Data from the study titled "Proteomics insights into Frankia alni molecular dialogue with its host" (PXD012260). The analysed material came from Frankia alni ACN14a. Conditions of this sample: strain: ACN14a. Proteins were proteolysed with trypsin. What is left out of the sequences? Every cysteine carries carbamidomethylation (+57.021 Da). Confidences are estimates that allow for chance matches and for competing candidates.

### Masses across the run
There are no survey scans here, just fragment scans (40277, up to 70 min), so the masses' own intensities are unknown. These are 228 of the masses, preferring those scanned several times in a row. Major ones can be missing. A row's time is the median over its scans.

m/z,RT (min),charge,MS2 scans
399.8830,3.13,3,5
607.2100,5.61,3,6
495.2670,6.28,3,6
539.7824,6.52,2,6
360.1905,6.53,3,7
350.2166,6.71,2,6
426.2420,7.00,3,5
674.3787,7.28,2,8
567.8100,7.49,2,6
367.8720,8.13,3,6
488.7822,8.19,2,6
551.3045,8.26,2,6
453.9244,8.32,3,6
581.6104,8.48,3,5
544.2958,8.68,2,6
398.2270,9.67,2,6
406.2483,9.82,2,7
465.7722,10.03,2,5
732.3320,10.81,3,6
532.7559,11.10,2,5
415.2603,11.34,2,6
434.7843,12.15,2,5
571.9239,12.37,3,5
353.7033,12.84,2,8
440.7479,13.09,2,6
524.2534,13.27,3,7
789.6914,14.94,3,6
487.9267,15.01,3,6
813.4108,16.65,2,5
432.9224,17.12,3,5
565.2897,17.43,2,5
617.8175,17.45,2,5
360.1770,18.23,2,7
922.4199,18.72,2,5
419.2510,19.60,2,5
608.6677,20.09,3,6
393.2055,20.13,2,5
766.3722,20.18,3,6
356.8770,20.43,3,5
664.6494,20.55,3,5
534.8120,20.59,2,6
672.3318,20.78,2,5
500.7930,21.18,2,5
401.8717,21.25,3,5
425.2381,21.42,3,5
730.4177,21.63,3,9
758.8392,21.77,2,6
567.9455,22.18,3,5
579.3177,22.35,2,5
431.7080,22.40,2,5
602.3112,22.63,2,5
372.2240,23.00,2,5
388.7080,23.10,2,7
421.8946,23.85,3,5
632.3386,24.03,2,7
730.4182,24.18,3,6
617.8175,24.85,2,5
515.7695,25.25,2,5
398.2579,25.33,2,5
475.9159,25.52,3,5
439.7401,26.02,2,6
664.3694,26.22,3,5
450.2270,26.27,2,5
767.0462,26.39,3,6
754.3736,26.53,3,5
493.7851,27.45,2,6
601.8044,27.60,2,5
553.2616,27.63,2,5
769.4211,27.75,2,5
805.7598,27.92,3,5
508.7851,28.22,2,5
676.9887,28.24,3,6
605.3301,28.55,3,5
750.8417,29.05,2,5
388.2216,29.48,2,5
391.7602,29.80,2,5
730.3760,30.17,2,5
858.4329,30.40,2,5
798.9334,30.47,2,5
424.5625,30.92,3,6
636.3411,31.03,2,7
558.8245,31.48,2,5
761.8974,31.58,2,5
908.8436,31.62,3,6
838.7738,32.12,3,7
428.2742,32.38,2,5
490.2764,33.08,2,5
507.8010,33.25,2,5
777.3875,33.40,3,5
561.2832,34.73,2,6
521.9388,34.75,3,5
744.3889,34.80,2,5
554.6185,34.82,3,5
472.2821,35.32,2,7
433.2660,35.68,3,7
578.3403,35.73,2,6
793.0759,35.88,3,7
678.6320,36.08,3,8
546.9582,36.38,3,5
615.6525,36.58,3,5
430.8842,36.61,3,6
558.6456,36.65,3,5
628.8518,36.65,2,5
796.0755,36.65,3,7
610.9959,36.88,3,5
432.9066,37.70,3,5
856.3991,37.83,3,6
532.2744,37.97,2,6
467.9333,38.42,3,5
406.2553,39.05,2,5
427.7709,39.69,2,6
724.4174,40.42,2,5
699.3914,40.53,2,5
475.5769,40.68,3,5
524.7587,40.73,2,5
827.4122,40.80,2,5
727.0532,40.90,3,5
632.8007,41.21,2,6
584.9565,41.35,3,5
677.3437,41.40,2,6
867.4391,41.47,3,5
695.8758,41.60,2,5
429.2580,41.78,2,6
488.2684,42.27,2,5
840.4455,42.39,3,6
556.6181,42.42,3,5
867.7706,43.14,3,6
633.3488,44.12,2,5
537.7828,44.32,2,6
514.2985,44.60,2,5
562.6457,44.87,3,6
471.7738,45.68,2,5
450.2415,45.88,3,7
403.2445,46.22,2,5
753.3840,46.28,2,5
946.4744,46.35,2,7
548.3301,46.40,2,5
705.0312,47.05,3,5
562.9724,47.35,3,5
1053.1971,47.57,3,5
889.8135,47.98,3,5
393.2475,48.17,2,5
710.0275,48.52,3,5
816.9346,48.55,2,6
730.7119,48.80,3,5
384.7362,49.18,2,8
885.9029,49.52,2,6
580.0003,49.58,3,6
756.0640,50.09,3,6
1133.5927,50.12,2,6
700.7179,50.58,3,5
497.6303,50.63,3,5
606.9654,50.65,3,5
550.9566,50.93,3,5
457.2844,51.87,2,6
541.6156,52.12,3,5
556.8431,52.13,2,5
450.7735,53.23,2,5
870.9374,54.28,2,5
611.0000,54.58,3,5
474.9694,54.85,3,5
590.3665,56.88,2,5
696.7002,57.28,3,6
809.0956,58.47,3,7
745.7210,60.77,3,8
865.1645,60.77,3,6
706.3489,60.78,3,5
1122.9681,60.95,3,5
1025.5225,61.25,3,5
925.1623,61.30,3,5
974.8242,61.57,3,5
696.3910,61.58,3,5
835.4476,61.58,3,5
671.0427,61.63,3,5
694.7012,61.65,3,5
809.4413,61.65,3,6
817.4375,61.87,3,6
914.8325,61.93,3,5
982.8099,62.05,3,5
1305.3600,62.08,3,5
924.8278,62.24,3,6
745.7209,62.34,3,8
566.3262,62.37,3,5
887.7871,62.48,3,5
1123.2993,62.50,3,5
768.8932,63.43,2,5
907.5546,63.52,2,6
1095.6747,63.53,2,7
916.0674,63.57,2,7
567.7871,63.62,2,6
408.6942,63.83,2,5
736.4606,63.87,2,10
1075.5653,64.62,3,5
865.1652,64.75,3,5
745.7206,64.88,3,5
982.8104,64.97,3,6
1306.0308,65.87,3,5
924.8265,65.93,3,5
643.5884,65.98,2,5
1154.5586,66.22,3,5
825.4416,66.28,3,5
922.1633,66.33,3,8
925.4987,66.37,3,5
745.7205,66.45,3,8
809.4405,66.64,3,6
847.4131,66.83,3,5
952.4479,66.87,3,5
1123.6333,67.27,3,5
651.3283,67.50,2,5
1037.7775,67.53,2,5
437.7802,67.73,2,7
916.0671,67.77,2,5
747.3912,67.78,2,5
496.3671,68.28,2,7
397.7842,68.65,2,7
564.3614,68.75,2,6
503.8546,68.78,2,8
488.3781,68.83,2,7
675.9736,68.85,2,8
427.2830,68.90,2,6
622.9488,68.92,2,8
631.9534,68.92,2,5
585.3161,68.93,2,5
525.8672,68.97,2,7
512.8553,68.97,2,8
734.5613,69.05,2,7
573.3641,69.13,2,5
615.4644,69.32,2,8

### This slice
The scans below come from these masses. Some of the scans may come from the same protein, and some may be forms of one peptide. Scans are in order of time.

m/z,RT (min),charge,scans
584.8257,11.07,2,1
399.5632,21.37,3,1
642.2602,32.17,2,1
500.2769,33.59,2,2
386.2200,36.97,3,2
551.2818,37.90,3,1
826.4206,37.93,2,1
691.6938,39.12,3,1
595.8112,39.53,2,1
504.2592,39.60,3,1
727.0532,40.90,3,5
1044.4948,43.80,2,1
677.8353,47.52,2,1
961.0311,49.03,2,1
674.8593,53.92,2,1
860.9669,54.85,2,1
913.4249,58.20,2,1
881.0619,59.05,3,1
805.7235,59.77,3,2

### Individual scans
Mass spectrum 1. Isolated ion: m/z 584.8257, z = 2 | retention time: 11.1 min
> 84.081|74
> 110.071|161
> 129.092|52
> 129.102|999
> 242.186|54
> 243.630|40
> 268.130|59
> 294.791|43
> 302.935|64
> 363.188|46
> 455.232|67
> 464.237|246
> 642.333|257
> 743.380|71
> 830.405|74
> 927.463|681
Shortlist:
#1 LKPSTPNAQGR (prob. 0.90)
Protein: HD Cas3-type domain-containing protein (FRAAL0452, Q0RTH1)
Fragment assignments: [(927.463, "y9"), (642.333, "y6"), (464.237, "y9++"), (830.405, "y8"), (84.081, "immonium K-NH3"), (743.380, "y7"), (455.232, "y9-H2O++"), (242.186, "b2"), (363.188, "y7-H2O++")]

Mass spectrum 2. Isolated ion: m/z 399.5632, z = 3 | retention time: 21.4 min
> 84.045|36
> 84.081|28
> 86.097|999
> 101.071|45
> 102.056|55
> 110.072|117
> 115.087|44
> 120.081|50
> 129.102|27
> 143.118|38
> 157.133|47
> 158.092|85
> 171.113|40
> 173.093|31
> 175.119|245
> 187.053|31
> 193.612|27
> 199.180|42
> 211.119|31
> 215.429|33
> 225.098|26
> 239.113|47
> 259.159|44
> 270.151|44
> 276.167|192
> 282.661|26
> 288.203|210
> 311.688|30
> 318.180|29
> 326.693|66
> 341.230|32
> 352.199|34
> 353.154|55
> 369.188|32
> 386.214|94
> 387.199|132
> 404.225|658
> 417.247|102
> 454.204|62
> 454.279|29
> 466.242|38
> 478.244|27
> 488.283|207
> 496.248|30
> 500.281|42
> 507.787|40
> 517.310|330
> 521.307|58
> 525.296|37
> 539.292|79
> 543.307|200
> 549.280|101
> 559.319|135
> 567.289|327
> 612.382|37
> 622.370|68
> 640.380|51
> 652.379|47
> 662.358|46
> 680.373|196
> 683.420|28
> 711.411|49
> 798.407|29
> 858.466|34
Shortlist:
#1 LTHSGALLQTR (prob. 0.99)
Protein: Dehydrogenase (FRAAL3793, Q0RJ76)
Fragment assignments: [(86.097, "immonium L/I"), (404.225, "y3"), (517.310, "y4"), (567.289, "b6"), (175.119, "y1"), (680.373, "b7"), (276.167, "y2"), (387.199, "y3-NH3"), (110.072, "immonium H"), (549.280, "b6-H2O"), (386.214, "y3-H2O"), (158.092, "y1-NH3"), (539.292, "a6"), (353.154, "int HSGA"), (239.113, "int TH"), (652.379, "a7"), (662.358, "b7-H2O"), (101.071, "immonium Q"), (259.159, "y4++"), (500.281, "y4-NH3"), (612.382, "y5-H2O"), (84.045, "immonium Q-NH3"), (352.199, "b3"), (211.119, "int TH-CO"), (496.248, "b5"), (683.420, "y6-H2O"), (193.612, "y3-H2O++"), (478.244, "b5-H2O"), (225.098, "int HS")]

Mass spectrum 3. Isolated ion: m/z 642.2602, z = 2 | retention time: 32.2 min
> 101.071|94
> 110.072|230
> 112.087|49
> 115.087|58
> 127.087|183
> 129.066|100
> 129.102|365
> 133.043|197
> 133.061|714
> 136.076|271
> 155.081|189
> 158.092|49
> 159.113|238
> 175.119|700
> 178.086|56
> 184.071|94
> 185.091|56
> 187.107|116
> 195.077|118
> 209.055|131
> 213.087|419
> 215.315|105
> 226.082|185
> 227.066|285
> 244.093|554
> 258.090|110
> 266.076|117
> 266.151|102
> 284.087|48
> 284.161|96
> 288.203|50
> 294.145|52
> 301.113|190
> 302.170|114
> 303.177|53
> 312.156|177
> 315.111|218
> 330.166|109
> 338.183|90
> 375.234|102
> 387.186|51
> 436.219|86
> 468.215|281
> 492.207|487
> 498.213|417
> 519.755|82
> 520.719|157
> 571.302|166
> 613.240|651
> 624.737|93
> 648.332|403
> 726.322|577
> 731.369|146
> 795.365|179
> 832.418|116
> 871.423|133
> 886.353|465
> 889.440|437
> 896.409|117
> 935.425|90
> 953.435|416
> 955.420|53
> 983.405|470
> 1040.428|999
Shortlist:
#1 DQGPCLDCYR (prob. 0.99)
Protein: ANTAR domain-containing protein (FRAAL3886, Q0RIY6)
Fragment assignments: [(1040.428, "y8"), (175.119, "y1"), (613.240, "y4"), (726.322, "y5"), (244.093, "b2"), (492.207, "y7++"), (983.405, "y7"), (886.353, "y6"), (498.213, "y3"), (227.066, "b2-NH3"), (136.076, "immonium Y"), (315.111, "int GPC"), (133.043, "immonium C(cam)"), (301.113, "b3"), (155.081, "int GP"), (226.082, "b2-H2O"), (127.087, "int GP-CO"), (520.719, "y8++"), (258.090, "int PC"), (101.071, "immonium Q"), (338.183, "y2"), (158.092, "y1-NH3"), (112.087, "immonium R-NH3"), (284.087, "b3-NH3")]

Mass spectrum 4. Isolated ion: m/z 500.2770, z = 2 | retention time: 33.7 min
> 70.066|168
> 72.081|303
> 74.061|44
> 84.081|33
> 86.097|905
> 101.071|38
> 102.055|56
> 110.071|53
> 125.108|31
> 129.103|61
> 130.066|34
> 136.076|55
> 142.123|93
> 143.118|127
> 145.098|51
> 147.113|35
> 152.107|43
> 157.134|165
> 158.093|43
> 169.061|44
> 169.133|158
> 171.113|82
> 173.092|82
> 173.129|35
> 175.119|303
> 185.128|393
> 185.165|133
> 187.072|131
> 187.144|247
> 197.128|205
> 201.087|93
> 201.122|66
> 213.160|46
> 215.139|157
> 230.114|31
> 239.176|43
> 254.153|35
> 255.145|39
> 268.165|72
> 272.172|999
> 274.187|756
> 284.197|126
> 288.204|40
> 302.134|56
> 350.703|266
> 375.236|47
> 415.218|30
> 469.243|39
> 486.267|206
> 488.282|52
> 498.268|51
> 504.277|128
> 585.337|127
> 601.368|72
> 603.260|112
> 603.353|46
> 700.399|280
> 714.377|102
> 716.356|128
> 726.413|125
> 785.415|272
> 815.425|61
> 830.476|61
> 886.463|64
Shortlist:
#1 LTAEVPDVR (prob. 0.99)
Protein: LysR family transcriptional regulator (FRAAL4426, Q0RHG0)
Fragment assignments: [(86.097, "immonium L/I"), (274.187, "y2"), (72.081, "immonium V"), (175.119, "y1"), (785.415, "y7"), (187.144, "a2"), (486.267, "y4"), (197.128, "b2-H2O"), (70.066, "immonium P"), (215.139, "b2"), (585.337, "y5"), (714.377, "y6"), (201.087, "int AE"), (173.092, "int TA"), (268.165, "b3-H2O"), (886.463, "y8"), (302.134, "int TAE"), (102.055, "immonium E"), (145.098, "int TA-CO"), (74.061, "immonium T"), (158.093, "y1-NH3"), (469.243, "y4-NH3"), (415.218, "b4")]

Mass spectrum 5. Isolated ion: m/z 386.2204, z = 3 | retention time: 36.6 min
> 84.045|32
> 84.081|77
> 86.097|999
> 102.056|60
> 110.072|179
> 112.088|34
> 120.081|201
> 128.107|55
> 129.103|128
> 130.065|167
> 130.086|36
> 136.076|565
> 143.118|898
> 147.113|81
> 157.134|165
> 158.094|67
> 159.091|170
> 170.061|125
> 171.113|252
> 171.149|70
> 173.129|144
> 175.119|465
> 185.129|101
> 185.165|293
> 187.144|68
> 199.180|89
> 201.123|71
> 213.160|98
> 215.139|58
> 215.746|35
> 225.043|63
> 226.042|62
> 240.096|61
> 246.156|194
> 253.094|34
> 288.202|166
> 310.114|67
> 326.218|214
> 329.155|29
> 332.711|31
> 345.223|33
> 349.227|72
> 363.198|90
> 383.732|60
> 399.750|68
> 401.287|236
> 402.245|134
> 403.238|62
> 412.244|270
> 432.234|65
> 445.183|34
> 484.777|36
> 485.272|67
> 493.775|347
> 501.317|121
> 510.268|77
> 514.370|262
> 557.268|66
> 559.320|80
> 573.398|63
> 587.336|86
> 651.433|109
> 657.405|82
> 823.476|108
Shortlist:
#1 AVYGDHLLLR (prob. 0.99)
Protein: HD Cas3-type domain-containing protein (FRAAL0452, Q0RTH1)
Fragment assignments: [(86.097, "immonium L/I"), (143.118, "a2"), (136.076, "immonium Y"), (175.119, "y1"), (493.775, "y8++"), (412.244, "y7++"), (514.370, "y4"), (171.113, "b2"), (401.287, "y3"), (326.218, "y5++"), (110.072, "immonium H"), (288.202, "y2"), (651.433, "y5"), (823.476, "y7"), (158.094, "y1-NH3"), (310.114, "int GDH"), (403.238, "y7-H2O++"), (383.732, "y6++"), (253.094, "int DH"), (112.088, "immonium R-NH3")]

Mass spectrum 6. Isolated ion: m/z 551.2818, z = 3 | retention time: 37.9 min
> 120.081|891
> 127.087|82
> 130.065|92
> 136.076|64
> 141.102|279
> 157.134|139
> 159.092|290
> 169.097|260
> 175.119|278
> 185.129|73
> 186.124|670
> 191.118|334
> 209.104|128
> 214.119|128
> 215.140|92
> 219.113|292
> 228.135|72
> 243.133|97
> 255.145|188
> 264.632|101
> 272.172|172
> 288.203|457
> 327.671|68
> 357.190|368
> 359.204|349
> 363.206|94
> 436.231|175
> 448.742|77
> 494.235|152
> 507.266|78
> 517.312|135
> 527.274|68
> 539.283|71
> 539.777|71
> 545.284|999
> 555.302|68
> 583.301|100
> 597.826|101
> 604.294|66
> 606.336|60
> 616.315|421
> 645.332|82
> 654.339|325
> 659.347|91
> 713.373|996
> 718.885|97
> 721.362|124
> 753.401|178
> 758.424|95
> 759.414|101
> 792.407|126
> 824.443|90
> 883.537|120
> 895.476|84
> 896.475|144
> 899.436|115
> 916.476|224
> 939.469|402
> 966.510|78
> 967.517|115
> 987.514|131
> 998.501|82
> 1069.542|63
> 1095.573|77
Shortlist:
#1 FAVQHAVADPAWSPR (prob. 0.99)
Protein: Dehydrogenase (FRAAL3793, Q0RJ76)
Fragment assignments: [(545.284, "y4"), (713.373, "y6"), (120.081, "immonium F"), (616.315, "y5"), (939.469, "b9"), (357.190, "y6++"), (359.204, "y3"), (191.118, "a2"), (654.339, "b6"), (219.113, "b2"), (159.092, "immonium W"), (141.102, "int PA-CO"), (175.119, "y1"), (169.097, "int PA"), (255.145, "y2-NH3"), (753.401, "b7"), (436.231, "int AVQH"), (272.172, "y2"), (209.104, "int HA"), (899.436, "y8"), (264.632, "y4-NH3++"), (583.301, "b5"), (824.443, "b8"), (998.501, "y9"), (228.135, "int VQ"), (527.274, "y4-H2O"), (327.671, "b6++"), (555.302, "a5"), (1069.542, "y10")]

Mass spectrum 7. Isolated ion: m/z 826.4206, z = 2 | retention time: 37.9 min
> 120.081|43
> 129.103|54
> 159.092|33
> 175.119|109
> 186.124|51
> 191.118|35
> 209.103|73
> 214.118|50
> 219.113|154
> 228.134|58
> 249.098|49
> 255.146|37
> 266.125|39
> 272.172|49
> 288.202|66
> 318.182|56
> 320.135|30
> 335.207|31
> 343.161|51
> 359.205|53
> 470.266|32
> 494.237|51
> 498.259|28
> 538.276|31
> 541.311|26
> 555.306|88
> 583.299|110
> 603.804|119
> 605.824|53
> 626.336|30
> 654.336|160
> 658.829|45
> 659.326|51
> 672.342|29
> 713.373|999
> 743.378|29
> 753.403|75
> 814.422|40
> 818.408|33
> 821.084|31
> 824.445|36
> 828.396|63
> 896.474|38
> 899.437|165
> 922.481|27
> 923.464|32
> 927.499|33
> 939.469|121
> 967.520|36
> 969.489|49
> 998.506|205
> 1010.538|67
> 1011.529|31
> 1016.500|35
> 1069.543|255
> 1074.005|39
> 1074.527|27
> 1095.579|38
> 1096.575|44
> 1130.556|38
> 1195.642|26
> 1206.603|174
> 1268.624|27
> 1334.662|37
Same neutral mass as scan 6, in a different charge state and at about the same time. The peaks in common include scan 6's b9, y1, y2, y3, y6, y8, y9 and y10.
Shortlist:
#1 FAVQHAVADPAWSPR (prob. 0.99)
Protein: Dehydrogenase (FRAAL3793, Q0RJ76)
Fragment assignments: [(713.373, "y6"), (1069.543, "y10"), (998.506, "y9"), (1206.603, "y11"), (899.437, "y8"), (654.336, "b6"), (219.113, "b2"), (939.469, "b9"), (603.804, "y11++"), (583.299, "b5"), (175.119, "y1"), (555.306, "a5"), (753.403, "b7"), (209.103, "int HA"), (828.396, "y7"), (228.134, "int VQ"), (318.182, "b3"), (359.205, "y3"), (659.326, "y12-NH3++"), (272.172, "y2"), (658.829, "y12-H2O++"), (120.081, "immonium F"), (266.125, "int QH"), (1334.662, "y12"), (255.146, "y2-NH3"), (824.445, "b8"), (191.118, "a2"), (159.092, "immonium W")]

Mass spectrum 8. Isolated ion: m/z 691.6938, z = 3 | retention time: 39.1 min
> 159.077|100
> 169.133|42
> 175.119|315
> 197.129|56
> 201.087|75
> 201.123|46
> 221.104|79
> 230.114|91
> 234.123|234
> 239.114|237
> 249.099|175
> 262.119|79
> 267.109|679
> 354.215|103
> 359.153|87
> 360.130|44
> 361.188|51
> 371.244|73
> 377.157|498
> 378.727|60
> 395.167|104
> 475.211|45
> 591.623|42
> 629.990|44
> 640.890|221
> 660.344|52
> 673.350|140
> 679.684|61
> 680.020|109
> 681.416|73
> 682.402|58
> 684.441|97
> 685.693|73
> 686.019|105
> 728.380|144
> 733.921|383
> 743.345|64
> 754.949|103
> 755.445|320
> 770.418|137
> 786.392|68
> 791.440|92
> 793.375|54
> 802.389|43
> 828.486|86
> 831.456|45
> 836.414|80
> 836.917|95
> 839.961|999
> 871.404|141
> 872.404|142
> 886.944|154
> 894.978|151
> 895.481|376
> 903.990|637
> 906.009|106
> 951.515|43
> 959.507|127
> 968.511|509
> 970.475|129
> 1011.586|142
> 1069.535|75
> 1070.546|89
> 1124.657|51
Shortlist:
#1 HEQPDADRLPTELTVPVR (prob. 0.99)
Protein: HicB-like antitoxin of toxin-antitoxin system domain-containing protein (FRAAL6676, Q0RB88)
Fragment assignments: [(839.961, "y15++"), (267.109, "b2"), (903.990, "y16++"), (968.511, "y17++"), (377.157, "b3-H2O"), (733.921, "y13++"), (895.481, "y16-NH3++"), (175.119, "y1"), (239.114, "a2"), (640.890, "y11++"), (249.099, "b2-H2O"), (894.978, "y16-H2O++"), (1011.586, "y9"), (959.507, "y17-H2O++"), (686.019, "precursor-NH3+++"), (395.167, "b3"), (354.215, "y3-NH3"), (684.441, "y6"), (791.440, "y14++"), (685.693, "precursor-H2O+++"), (371.244, "y3"), (197.129, "int VP"), (201.123, "int TV"), (475.211, "b8++"), (802.389, "b14++"), (169.133, "int VP-CO")]
Likely also present: SAAEVQADMVVVGASESAGHR [z=3] - b2 159.077, b3 230.114, y7 743.345, y9 871.404, y10 970.475, y11 1069.535

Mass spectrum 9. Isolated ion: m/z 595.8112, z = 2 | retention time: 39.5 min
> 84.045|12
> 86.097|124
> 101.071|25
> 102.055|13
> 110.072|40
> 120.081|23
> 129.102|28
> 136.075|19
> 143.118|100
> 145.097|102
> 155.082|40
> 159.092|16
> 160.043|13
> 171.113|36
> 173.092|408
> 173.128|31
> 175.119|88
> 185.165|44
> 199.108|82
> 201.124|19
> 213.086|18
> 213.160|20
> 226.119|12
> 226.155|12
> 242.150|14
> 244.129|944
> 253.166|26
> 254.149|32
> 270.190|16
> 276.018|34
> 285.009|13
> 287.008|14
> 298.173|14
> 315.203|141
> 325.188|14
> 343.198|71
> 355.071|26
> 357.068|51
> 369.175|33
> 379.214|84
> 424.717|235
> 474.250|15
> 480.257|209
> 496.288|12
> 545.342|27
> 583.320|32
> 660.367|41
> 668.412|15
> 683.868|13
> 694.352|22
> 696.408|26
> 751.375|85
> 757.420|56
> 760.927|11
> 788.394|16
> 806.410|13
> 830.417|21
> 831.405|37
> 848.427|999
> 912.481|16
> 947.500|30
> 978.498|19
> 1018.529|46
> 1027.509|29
Shortlist:
#1 TAAVPGVDGFTR (prob. 0.99)
Protein: Dehydrogenase (FRAAL3793, Q0RJ76)
Fragment assignments: [(848.427, "y8"), (244.129, "b3"), (173.092, "b2"), (424.717, "y8++"), (480.257, "y4"), (315.203, "a4"), (145.097, "a2"), (143.118, "int AV-CO"), (175.119, "y1"), (751.375, "y7"), (343.198, "b4"), (1018.529, "y10"), (155.082, "b2-H2O"), (831.405, "y8-NH3"), (171.113, "int AV"), (369.175, "int PGVD"), (254.149, "int VPG"), (947.500, "y9"), (120.081, "immonium F"), (694.352, "y6"), (830.417, "y8-H2O"), (474.250, "y9++"), (325.188, "b4-H2O"), (242.150, "int AAV"), (226.119, "b3-H2O")]

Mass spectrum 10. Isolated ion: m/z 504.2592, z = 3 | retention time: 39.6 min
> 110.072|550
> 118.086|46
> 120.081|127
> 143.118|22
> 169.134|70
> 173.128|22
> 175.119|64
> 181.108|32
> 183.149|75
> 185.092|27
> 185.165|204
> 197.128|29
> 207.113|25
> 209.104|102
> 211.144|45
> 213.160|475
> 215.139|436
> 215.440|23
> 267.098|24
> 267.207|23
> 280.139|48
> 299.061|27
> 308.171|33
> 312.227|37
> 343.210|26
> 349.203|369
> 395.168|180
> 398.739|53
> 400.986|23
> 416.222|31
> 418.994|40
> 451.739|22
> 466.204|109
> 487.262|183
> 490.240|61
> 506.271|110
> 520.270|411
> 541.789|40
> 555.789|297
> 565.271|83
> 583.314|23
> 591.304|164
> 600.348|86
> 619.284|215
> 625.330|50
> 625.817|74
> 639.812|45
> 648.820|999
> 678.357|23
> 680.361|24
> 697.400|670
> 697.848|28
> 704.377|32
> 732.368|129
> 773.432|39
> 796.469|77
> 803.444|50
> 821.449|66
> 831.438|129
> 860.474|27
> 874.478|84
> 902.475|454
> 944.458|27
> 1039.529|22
Shortlist:
#1 RFGEEIVAHAADPV (prob. 0.99)
Protein: Dehydrogenase (FRAAL3793, Q0RJ76)
Fragment assignments: [(648.820, "b12++"), (110.072, "immonium H"), (213.160, "int IV"), (902.475, "b8"), (215.139, "y2"), (520.270, "b9++"), (555.789, "b10++"), (619.284, "b5"), (185.165, "int IV-CO"), (395.168, "int HAAD"), (591.304, "b11++"), (831.438, "b7"), (732.368, "b6"), (120.081, "immonium F"), (209.104, "int AH"), (874.478, "y9-H2O"), (490.240, "b4"), (803.444, "a7"), (280.139, "int AHA"), (118.086, "y1"), (639.812, "b12-H2O++"), (308.171, "int VAH"), (181.108, "int AH-CO"), (704.377, "a6"), (416.222, "b7++"), (197.128, "y2-H2O"), (1039.529, "b9"), (451.739, "b8++")]

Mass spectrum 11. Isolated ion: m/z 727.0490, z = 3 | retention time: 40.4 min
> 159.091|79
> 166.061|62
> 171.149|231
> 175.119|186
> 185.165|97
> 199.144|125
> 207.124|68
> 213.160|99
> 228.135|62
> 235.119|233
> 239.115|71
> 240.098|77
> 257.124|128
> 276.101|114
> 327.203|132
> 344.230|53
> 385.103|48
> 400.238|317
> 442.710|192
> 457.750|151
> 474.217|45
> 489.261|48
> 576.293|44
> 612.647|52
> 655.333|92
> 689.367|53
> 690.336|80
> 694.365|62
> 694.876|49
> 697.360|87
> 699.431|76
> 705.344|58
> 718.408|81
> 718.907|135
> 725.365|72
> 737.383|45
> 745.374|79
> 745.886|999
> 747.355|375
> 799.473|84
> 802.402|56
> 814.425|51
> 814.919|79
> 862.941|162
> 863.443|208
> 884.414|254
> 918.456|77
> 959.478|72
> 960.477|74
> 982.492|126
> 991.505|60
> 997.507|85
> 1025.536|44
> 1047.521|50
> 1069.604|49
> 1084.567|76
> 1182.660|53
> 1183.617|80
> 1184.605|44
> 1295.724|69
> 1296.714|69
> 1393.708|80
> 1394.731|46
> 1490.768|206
Shortlist:
#1 VVQQPHPPLWLHGNSAWGR (prob. 0.99)
Protein: Dehydrogenase (FRAAL3793, Q0RJ76)
Fragment assignments: [(745.886, "y13++"), (747.355, "y7"), (884.414, "y8"), (235.119, "int PH"), (171.149, "a2"), (863.443, "y15++ iso1"), (1490.768, "y13"), (442.710, "y8++"), (175.119, "y1"), (862.941, "y15++"), (327.203, "b3"), (257.124, "int QQ"), (982.492, "y17-NH3++"), (199.144, "b2"), (697.360, "y12++"), (997.507, "y9"), (690.336, "y6"), (1393.708, "y12"), (814.919, "y14++ iso1"), (159.091, "immonium W"), (918.456, "y16-NH3++"), (1295.724, "b11"), (207.124, "int PH-CO"), (228.135, "int VQ"), (689.367, "b6"), (1182.660, "b10"), (814.425, "y14++"), (489.261, "y4"), (737.383, "y13-NH3++"), (576.293, "y5")]

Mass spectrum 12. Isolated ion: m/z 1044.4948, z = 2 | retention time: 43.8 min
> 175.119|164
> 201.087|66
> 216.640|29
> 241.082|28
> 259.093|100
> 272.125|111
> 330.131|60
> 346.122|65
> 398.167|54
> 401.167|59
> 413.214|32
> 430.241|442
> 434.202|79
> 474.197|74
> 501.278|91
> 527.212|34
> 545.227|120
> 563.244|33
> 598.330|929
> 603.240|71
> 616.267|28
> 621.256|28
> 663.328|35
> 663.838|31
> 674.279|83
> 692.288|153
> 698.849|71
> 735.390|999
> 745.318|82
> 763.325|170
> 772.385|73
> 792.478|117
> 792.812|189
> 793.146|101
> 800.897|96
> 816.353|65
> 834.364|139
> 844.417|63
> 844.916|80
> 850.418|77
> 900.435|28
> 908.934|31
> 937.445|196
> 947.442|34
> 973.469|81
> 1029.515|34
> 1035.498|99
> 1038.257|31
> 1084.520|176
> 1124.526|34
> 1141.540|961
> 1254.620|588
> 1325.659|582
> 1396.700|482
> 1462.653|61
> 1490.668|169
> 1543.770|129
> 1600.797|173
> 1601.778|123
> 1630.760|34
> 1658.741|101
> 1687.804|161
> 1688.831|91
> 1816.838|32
Shortlist:
#1 AAEESGFAALGFSDHPAPSAR (prob. 0.99)
Protein: Dehydrogenase (FRAAL3793, Q0RJ76)
Fragment assignments: [(735.390, "y7"), (1141.540, "y11"), (598.330, "y6"), (1254.620, "y12"), (1325.659, "y13"), (1396.700, "y14"), (430.241, "y4"), (937.445, "y9"), (1084.520, "y10"), (1600.797, "y16"), (763.325, "b8"), (1490.668, "b15"), (175.119, "y1"), (1687.804, "y17"), (692.288, "b7"), (834.364, "b9"), (1543.770, "y15"), (545.227, "b6"), (272.125, "b3"), (1658.741, "b17"), (259.093, "int EE"), (1035.498, "precursor-H2O++"), (800.897, "y16++"), (501.278, "y5"), (674.279, "b7-H2O"), (745.318, "b8-H2O"), (844.916, "y17++ iso1"), (850.418, "y8"), (772.385, "y15++"), (698.849, "y14++"), (201.087, "int AE"), (816.353, "b9-H2O"), (346.122, "int EES"), (844.417, "y17++"), (1462.653, "a15"), (330.131, "int AEE"), (401.167, "b4"), (663.328, "y13++"), (1630.760, "a17"), (527.212, "b6-H2O"), (947.442, "b10"), (413.214, "y4-NH3"), (908.934, "y18++"), (241.082, "int EE-H2O")]

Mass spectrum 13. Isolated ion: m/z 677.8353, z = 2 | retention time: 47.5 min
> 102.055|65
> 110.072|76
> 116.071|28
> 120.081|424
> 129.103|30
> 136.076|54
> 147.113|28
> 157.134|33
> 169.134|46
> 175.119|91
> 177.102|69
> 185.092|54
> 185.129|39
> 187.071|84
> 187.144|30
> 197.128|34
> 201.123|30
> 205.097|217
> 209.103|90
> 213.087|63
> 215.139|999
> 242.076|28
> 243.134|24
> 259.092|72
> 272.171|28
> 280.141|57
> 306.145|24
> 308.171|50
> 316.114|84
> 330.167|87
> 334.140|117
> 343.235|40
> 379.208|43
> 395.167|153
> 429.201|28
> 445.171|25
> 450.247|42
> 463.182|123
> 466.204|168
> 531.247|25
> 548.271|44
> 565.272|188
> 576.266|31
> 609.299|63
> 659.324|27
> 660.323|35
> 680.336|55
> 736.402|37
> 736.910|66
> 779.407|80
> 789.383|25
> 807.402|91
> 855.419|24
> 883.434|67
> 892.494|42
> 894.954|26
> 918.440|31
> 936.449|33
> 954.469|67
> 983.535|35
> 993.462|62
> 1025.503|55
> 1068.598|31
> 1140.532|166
Compared with scan 10, this peptide measures about 156.10 Da lighter. Recurring here: that scan's y2. Shifted by that mass: that scan's b4 to 334.140 (b3 here), b5 to 463.182 (b4 here), b6 to 576.266 (b5 here), b9 to 883.434 (b8 here).
Shortlist:
#1 FGEEIVAHAADPV (prob. 0.99)
Protein: Dehydrogenase (FRAAL3793, Q0RJ76)
Fragment assignments: [(215.139, "y2"), (120.081, "immonium F"), (205.097, "b2"), (1140.532, "b11"), (395.167, "int HAAD"), (463.182, "b4"), (334.140, "b3"), (209.103, "int AH"), (330.167, "y3"), (316.114, "int GEE"), (187.071, "int GE"), (779.407, "y8"), (110.072, "immonium H"), (259.092, "int EE"), (177.102, "a2"), (883.434, "b8"), (954.469, "b9"), (102.055, "immonium E"), (609.299, "y6"), (213.087, "int DP"), (280.141, "int AHA"), (1025.503, "b10"), (680.336, "y7"), (185.092, "int DP-CO"), (308.171, "int VAH"), (548.271, "a5"), (379.208, "int VAHA"), (892.494, "y9"), (197.128, "y2-H2O"), (936.449, "b9-H2O"), (576.266, "b5"), (429.201, "int GEEI"), (445.171, "b4-H2O"), (243.134, "int EI"), (306.145, "a3")]

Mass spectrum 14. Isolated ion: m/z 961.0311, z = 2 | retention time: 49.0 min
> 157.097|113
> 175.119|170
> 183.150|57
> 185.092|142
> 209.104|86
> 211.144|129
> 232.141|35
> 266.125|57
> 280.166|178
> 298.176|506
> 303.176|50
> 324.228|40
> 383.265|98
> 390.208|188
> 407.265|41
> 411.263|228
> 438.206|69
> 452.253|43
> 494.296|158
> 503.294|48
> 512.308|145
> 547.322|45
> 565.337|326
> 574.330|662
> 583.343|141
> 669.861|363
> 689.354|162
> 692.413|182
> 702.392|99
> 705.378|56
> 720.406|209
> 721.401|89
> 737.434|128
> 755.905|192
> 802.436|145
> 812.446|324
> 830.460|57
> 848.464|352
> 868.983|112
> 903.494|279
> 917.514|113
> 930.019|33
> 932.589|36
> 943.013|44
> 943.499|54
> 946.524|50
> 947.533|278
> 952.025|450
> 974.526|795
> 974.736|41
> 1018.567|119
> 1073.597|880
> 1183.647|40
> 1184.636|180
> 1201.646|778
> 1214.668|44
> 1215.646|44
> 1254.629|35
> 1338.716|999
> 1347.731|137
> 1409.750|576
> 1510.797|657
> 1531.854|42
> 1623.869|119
Shortlist:
#1 SPLLTAHQVATLDALSAGR (prob. 0.99)
Protein: Dehydrogenase (FRAAL3793, Q0RJ76)
Fragment assignments: [(1338.716, "y13"), (1073.597, "y11"), (974.526, "y10"), (1201.646, "y12"), (574.330, "y6"), (1510.797, "y15"), (1409.750, "y14"), (298.176, "b3"), (952.025, "precursor-H2O++"), (669.861, "y13++"), (848.464, "b8"), (565.337, "b6-H2O"), (812.446, "y16++"), (903.494, "y9"), (947.533, "b9"), (411.263, "b4"), (720.406, "b7"), (755.905, "y15++"), (390.208, "y4"), (692.413, "a7"), (1184.636, "y12-NH3"), (280.166, "b3-H2O"), (175.119, "y1"), (689.354, "y7"), (494.296, "b5-H2O"), (802.436, "y8"), (512.308, "b5"), (185.092, "b2"), (583.343, "b6"), (1347.731, "b13"), (211.144, "int PL"), (1018.567, "b10"), (1623.869, "y16"), (157.097, "a2"), (917.514, "y18++"), (868.983, "y17++"), (702.392, "b7-H2O"), (383.265, "a4"), (209.104, "int AH"), (183.150, "int PL-CO"), (830.460, "b8-H2O"), (266.125, "int HQ"), (705.378, "y14++"), (303.176, "y3"), (503.294, "y5"), (452.253, "y9++"), (1531.854, "b15"), (324.228, "int PLL"), (1183.647, "y12-H2O"), (232.141, "y2")]

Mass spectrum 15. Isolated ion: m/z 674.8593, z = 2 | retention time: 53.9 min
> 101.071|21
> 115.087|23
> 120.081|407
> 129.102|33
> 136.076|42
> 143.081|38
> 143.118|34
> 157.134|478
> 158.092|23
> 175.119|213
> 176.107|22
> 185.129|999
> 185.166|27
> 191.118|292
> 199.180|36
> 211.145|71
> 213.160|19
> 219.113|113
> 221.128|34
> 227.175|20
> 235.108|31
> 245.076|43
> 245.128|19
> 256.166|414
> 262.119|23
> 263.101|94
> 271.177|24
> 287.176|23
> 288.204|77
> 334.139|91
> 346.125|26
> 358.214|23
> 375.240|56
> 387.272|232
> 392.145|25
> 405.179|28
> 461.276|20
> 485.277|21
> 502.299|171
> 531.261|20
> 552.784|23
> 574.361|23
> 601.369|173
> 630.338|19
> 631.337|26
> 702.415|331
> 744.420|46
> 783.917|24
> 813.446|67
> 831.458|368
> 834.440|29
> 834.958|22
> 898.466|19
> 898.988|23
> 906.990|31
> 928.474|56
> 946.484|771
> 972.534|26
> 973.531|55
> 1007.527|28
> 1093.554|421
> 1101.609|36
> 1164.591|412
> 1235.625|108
Shortlist:
#1 LAAFDETVDVLR (prob. 0.99)
Protein: Dehydrogenase (FRAAL3793, Q0RJ76)
Fragment assignments: [(185.129, "b2"), (946.484, "y8"), (157.134, "a2"), (1093.554, "y9"), (256.166, "b3"), (1164.591, "y10"), (120.081, "immonium F"), (831.458, "y7"), (702.415, "y6"), (191.118, "int AF-CO"), (387.272, "y3"), (175.119, "y1"), (601.369, "y5"), (502.299, "y4"), (219.113, "int AF"), (1235.625, "y11"), (263.101, "int FD"), (334.139, "int AFD"), (288.204, "y2"), (813.446, "y7-H2O"), (928.474, "y8-H2O"), (245.076, "int DE"), (143.081, "int AA"), (235.108, "int FD-CO"), (405.179, "int AAFD"), (185.166, "int VL-CO"), (346.125, "int DET"), (392.145, "int FDE"), (271.177, "y2-NH3"), (115.087, "int AA-CO"), (158.092, "y1-NH3"), (485.277, "y4-NH3"), (213.160, "int VL")]

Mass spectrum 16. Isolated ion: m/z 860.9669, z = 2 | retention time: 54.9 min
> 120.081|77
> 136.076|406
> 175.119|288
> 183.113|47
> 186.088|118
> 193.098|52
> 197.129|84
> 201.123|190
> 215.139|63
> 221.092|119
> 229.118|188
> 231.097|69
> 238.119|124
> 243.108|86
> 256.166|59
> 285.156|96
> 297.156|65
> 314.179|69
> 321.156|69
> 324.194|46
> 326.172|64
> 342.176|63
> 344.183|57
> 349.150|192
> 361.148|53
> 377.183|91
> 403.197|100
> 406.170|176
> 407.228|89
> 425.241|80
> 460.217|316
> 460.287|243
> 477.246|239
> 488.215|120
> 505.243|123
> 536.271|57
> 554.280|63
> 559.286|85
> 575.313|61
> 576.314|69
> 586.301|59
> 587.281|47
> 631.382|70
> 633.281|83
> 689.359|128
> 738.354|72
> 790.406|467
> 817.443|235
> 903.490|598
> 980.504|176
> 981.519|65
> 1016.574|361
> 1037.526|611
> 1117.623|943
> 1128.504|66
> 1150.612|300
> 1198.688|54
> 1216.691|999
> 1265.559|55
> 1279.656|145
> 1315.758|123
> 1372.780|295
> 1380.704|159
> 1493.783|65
Shortlist:
#1 YGQGVVTLLTNDTLAR (prob. 0.99)
Protein: Dehydrogenase (FRAAL3793, Q0RJ76)
Fragment assignments: [(1216.691, "y11"), (1117.623, "y10"), (903.490, "y8"), (790.406, "y7"), (136.076, "immonium Y"), (1016.574, "y9"), (1372.780, "y13"), (175.119, "y1"), (460.287, "y4"), (477.246, "a5"), (349.150, "b3"), (201.123, "int VT"), (406.170, "b4"), (689.359, "y6"), (1315.758, "y12"), (505.243, "b5"), (488.215, "b5-NH3"), (221.092, "b2"), (186.088, "int GQ"), (285.156, "int QGV"), (243.108, "int GQG"), (197.129, "int TL-H2O"), (321.156, "a3"), (342.176, "int GQGV"), (215.139, "int TL"), (575.313, "y5"), (256.166, "int GVV"), (586.301, "b6-H2O"), (1198.688, "y11-H2O"), (193.098, "a2"), (587.281, "b6-NH3"), (183.113, "int VT-H2O")]

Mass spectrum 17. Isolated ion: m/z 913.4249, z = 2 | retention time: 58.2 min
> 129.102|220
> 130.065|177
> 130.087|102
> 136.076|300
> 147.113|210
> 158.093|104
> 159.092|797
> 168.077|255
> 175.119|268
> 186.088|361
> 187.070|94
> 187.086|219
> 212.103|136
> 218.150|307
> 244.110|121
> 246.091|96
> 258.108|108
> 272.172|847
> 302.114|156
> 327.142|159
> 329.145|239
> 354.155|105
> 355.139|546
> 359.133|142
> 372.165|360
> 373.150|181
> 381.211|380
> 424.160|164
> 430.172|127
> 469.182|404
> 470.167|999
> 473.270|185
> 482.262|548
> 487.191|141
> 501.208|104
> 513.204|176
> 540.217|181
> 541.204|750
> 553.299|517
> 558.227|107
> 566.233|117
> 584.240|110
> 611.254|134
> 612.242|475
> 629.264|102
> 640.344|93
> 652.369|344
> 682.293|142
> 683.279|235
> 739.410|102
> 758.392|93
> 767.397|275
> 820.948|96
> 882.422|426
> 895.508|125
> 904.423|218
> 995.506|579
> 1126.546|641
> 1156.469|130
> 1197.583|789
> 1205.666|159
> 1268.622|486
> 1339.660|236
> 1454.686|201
Shortlist:
#1 QGWDAAAMLDDVATYAK (prob. 0.99)
Protein: Dehydrogenase (FRAAL3793, Q0RJ76)
Fragment assignments: [(470.167, "b4-NH3"), (159.092, "immonium W"), (1197.583, "y11"), (541.204, "b5-NH3"), (1126.546, "y10"), (995.506, "y9"), (482.262, "y4"), (355.139, "b3-NH3"), (553.299, "y5"), (1268.622, "y12"), (612.242, "b6-NH3"), (882.422, "y8"), (469.182, "b4-H2O"), (381.211, "y3"), (186.088, "b2"), (372.165, "b3"), (652.369, "y6"), (218.150, "y2"), (136.076, "immonium Y"), (767.397, "y7"), (168.077, "b2-H2O"), (329.145, "int DAAA"), (1339.660, "y13"), (683.279, "b7-NH3"), (129.102, "y1-H2O"), (904.423, "precursor-H2O++"), (147.113, "y1"), (1454.686, "y14"), (540.217, "b5-H2O"), (373.150, "int WDA"), (302.114, "int WD"), (359.133, "int GWD"), (682.293, "b7-H2O"), (487.191, "b4"), (611.254, "b6-H2O"), (1156.469, "b11-H2O"), (430.172, "int GWDA"), (244.110, "int GW"), (258.108, "int DAA"), (558.227, "b5"), (354.155, "b3-H2O"), (158.093, "a2"), (130.087, "y1-NH3"), (629.264, "b6"), (187.070, "int DA")]

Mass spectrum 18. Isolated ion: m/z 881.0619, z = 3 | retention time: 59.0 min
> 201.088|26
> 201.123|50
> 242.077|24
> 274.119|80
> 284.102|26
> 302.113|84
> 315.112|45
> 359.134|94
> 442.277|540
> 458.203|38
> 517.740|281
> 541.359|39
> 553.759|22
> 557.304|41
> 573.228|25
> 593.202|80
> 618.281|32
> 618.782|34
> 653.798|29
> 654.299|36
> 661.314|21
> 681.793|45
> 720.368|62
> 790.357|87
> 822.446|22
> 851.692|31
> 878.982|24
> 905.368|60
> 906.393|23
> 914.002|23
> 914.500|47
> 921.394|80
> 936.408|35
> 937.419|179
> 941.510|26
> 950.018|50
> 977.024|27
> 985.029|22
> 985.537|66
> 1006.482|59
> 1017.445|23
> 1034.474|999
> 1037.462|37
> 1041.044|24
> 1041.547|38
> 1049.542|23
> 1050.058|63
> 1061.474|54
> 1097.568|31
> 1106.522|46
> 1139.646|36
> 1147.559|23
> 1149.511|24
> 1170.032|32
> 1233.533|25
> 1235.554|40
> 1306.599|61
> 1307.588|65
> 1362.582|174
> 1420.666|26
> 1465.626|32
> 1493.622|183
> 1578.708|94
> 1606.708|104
Shortlist: unknown

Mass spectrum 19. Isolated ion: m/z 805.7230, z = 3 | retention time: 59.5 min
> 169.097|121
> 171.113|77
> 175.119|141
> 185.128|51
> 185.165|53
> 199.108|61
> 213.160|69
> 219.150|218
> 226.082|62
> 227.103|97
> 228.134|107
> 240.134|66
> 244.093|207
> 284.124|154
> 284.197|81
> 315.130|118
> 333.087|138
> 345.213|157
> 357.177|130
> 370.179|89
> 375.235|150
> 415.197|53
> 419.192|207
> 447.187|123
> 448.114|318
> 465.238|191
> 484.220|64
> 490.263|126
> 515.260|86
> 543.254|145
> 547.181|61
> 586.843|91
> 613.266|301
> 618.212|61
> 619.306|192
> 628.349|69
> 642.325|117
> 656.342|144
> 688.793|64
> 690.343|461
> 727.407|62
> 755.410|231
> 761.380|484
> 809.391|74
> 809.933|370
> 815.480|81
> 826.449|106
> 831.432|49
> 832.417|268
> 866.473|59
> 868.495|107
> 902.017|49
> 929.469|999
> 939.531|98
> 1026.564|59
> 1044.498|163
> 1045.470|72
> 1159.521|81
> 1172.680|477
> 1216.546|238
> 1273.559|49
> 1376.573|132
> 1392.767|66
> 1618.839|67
Shortlist:
#1 LGADWIVIAVCGDDPAAAEDTVR picked at isotope +1 (prob. 0.99)
Protein: Dehydrogenase (FRAAL3793, Q0RJ76)
Fragment assignments: [(929.469, "y9"), (761.380, "y7"), (690.343, "y6"), (448.114, "int CGDD"), (832.417, "y8"), (1216.546, "y12"), (755.410, "b7"), (244.093, "int GAD"), (619.306, "y5"), (465.238, "y9++"), (1044.498, "y10"), (284.124, "int DPA"), (375.235, "y3"), (543.254, "b5"), (656.342, "b6"), (175.119, "y1"), (333.087, "int CGD"), (1376.573, "y13"), (357.177, "b4"), (490.263, "y4"), (169.097, "int PA"), (868.495, "b8"), (939.531, "b9"), (515.260, "a5"), (284.197, "int VIA"), (1159.521, "y11"), (171.113, "b2"), (628.349, "a6"), (213.160, "int IV"), (240.134, "int PAA"), (688.793, "y13++"), (415.197, "int DWI"), (185.165, "int IV-CO"), (185.128, "int IA")]

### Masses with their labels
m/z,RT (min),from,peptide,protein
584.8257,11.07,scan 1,LKPSTPNAQGR,HD Cas3-type domain-containing protein (Q0RTH1)
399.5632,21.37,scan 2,LTHSGALLQTR,Dehydrogenase (Q0RJ76)
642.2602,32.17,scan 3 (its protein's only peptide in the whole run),DQGPCLDCYR,ANTAR domain-containing protein (Q0RIY6) (rests on one peptide)
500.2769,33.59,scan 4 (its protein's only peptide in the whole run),LTAEVPDVR,LysR family transcriptional regulator (Q0RHG0) (rests on one peptide)
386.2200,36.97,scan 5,AVYGDHLLLR,HD Cas3-type domain-containing protein (Q0RTH1)
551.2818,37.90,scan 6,FAVQHAVADPAWSPR,Dehydrogenase (Q0RJ76)
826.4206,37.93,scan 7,FAVQHAVADPAWSPR,Dehydrogenase (Q0RJ76)
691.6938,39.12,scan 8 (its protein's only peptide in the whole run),HEQPDADRLPTELTVPVR,HicB-like antitoxin of toxin-antitoxin system domain-containing protein (Q0RB88) (rests on one peptide)
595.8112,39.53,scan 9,TAAVPGVDGFTR,Dehydrogenase (Q0RJ76)
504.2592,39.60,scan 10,RFGEEIVAHAADPV,Dehydrogenase (Q0RJ76)
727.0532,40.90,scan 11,VVQQPHPPLWLHGNSAWGR,Dehydrogenase (Q0RJ76)
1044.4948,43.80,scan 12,AAEESGFAALGFSDHPAPSAR,Dehydrogenase (Q0RJ76)
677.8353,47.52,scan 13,FGEEIVAHAADPV,Dehydrogenase (Q0RJ76)
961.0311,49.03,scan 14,SPLLTAHQVATLDALSAGR,Dehydrogenase (Q0RJ76)
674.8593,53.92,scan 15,LAAFDETVDVLR,Dehydrogenase (Q0RJ76)
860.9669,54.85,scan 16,YGQGVVTLLTNDTLAR,Dehydrogenase (Q0RJ76)
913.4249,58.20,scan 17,QGWDAAAMLDDVATYAK,Dehydrogenase (Q0RJ76)
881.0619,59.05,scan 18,unassigned,-
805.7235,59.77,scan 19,LGADWIVIAVCGDDPAAAEDTVR picked at isotope +1,Dehydrogenase (Q0RJ76)

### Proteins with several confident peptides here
- Scans 1 and 5: 2 peptides of HD Cas3-type domain-containing protein (FRAAL0452, Q0RTH1). These scans cover residues 142-152 and 706-715 of its 933 residues.
- Scans 2, 6, 7, 9, 10, 11, 12, 13, 14, 15, 16, 17 and 19: 12 peptides of Dehydrogenase (FRAAL3793, Q0RJ76). These scans cover residues 3-17, 30-50, 89-107, 132-143, 151-161, 169-187, 193-208, 212-223 and 257-310 of its 310 residues.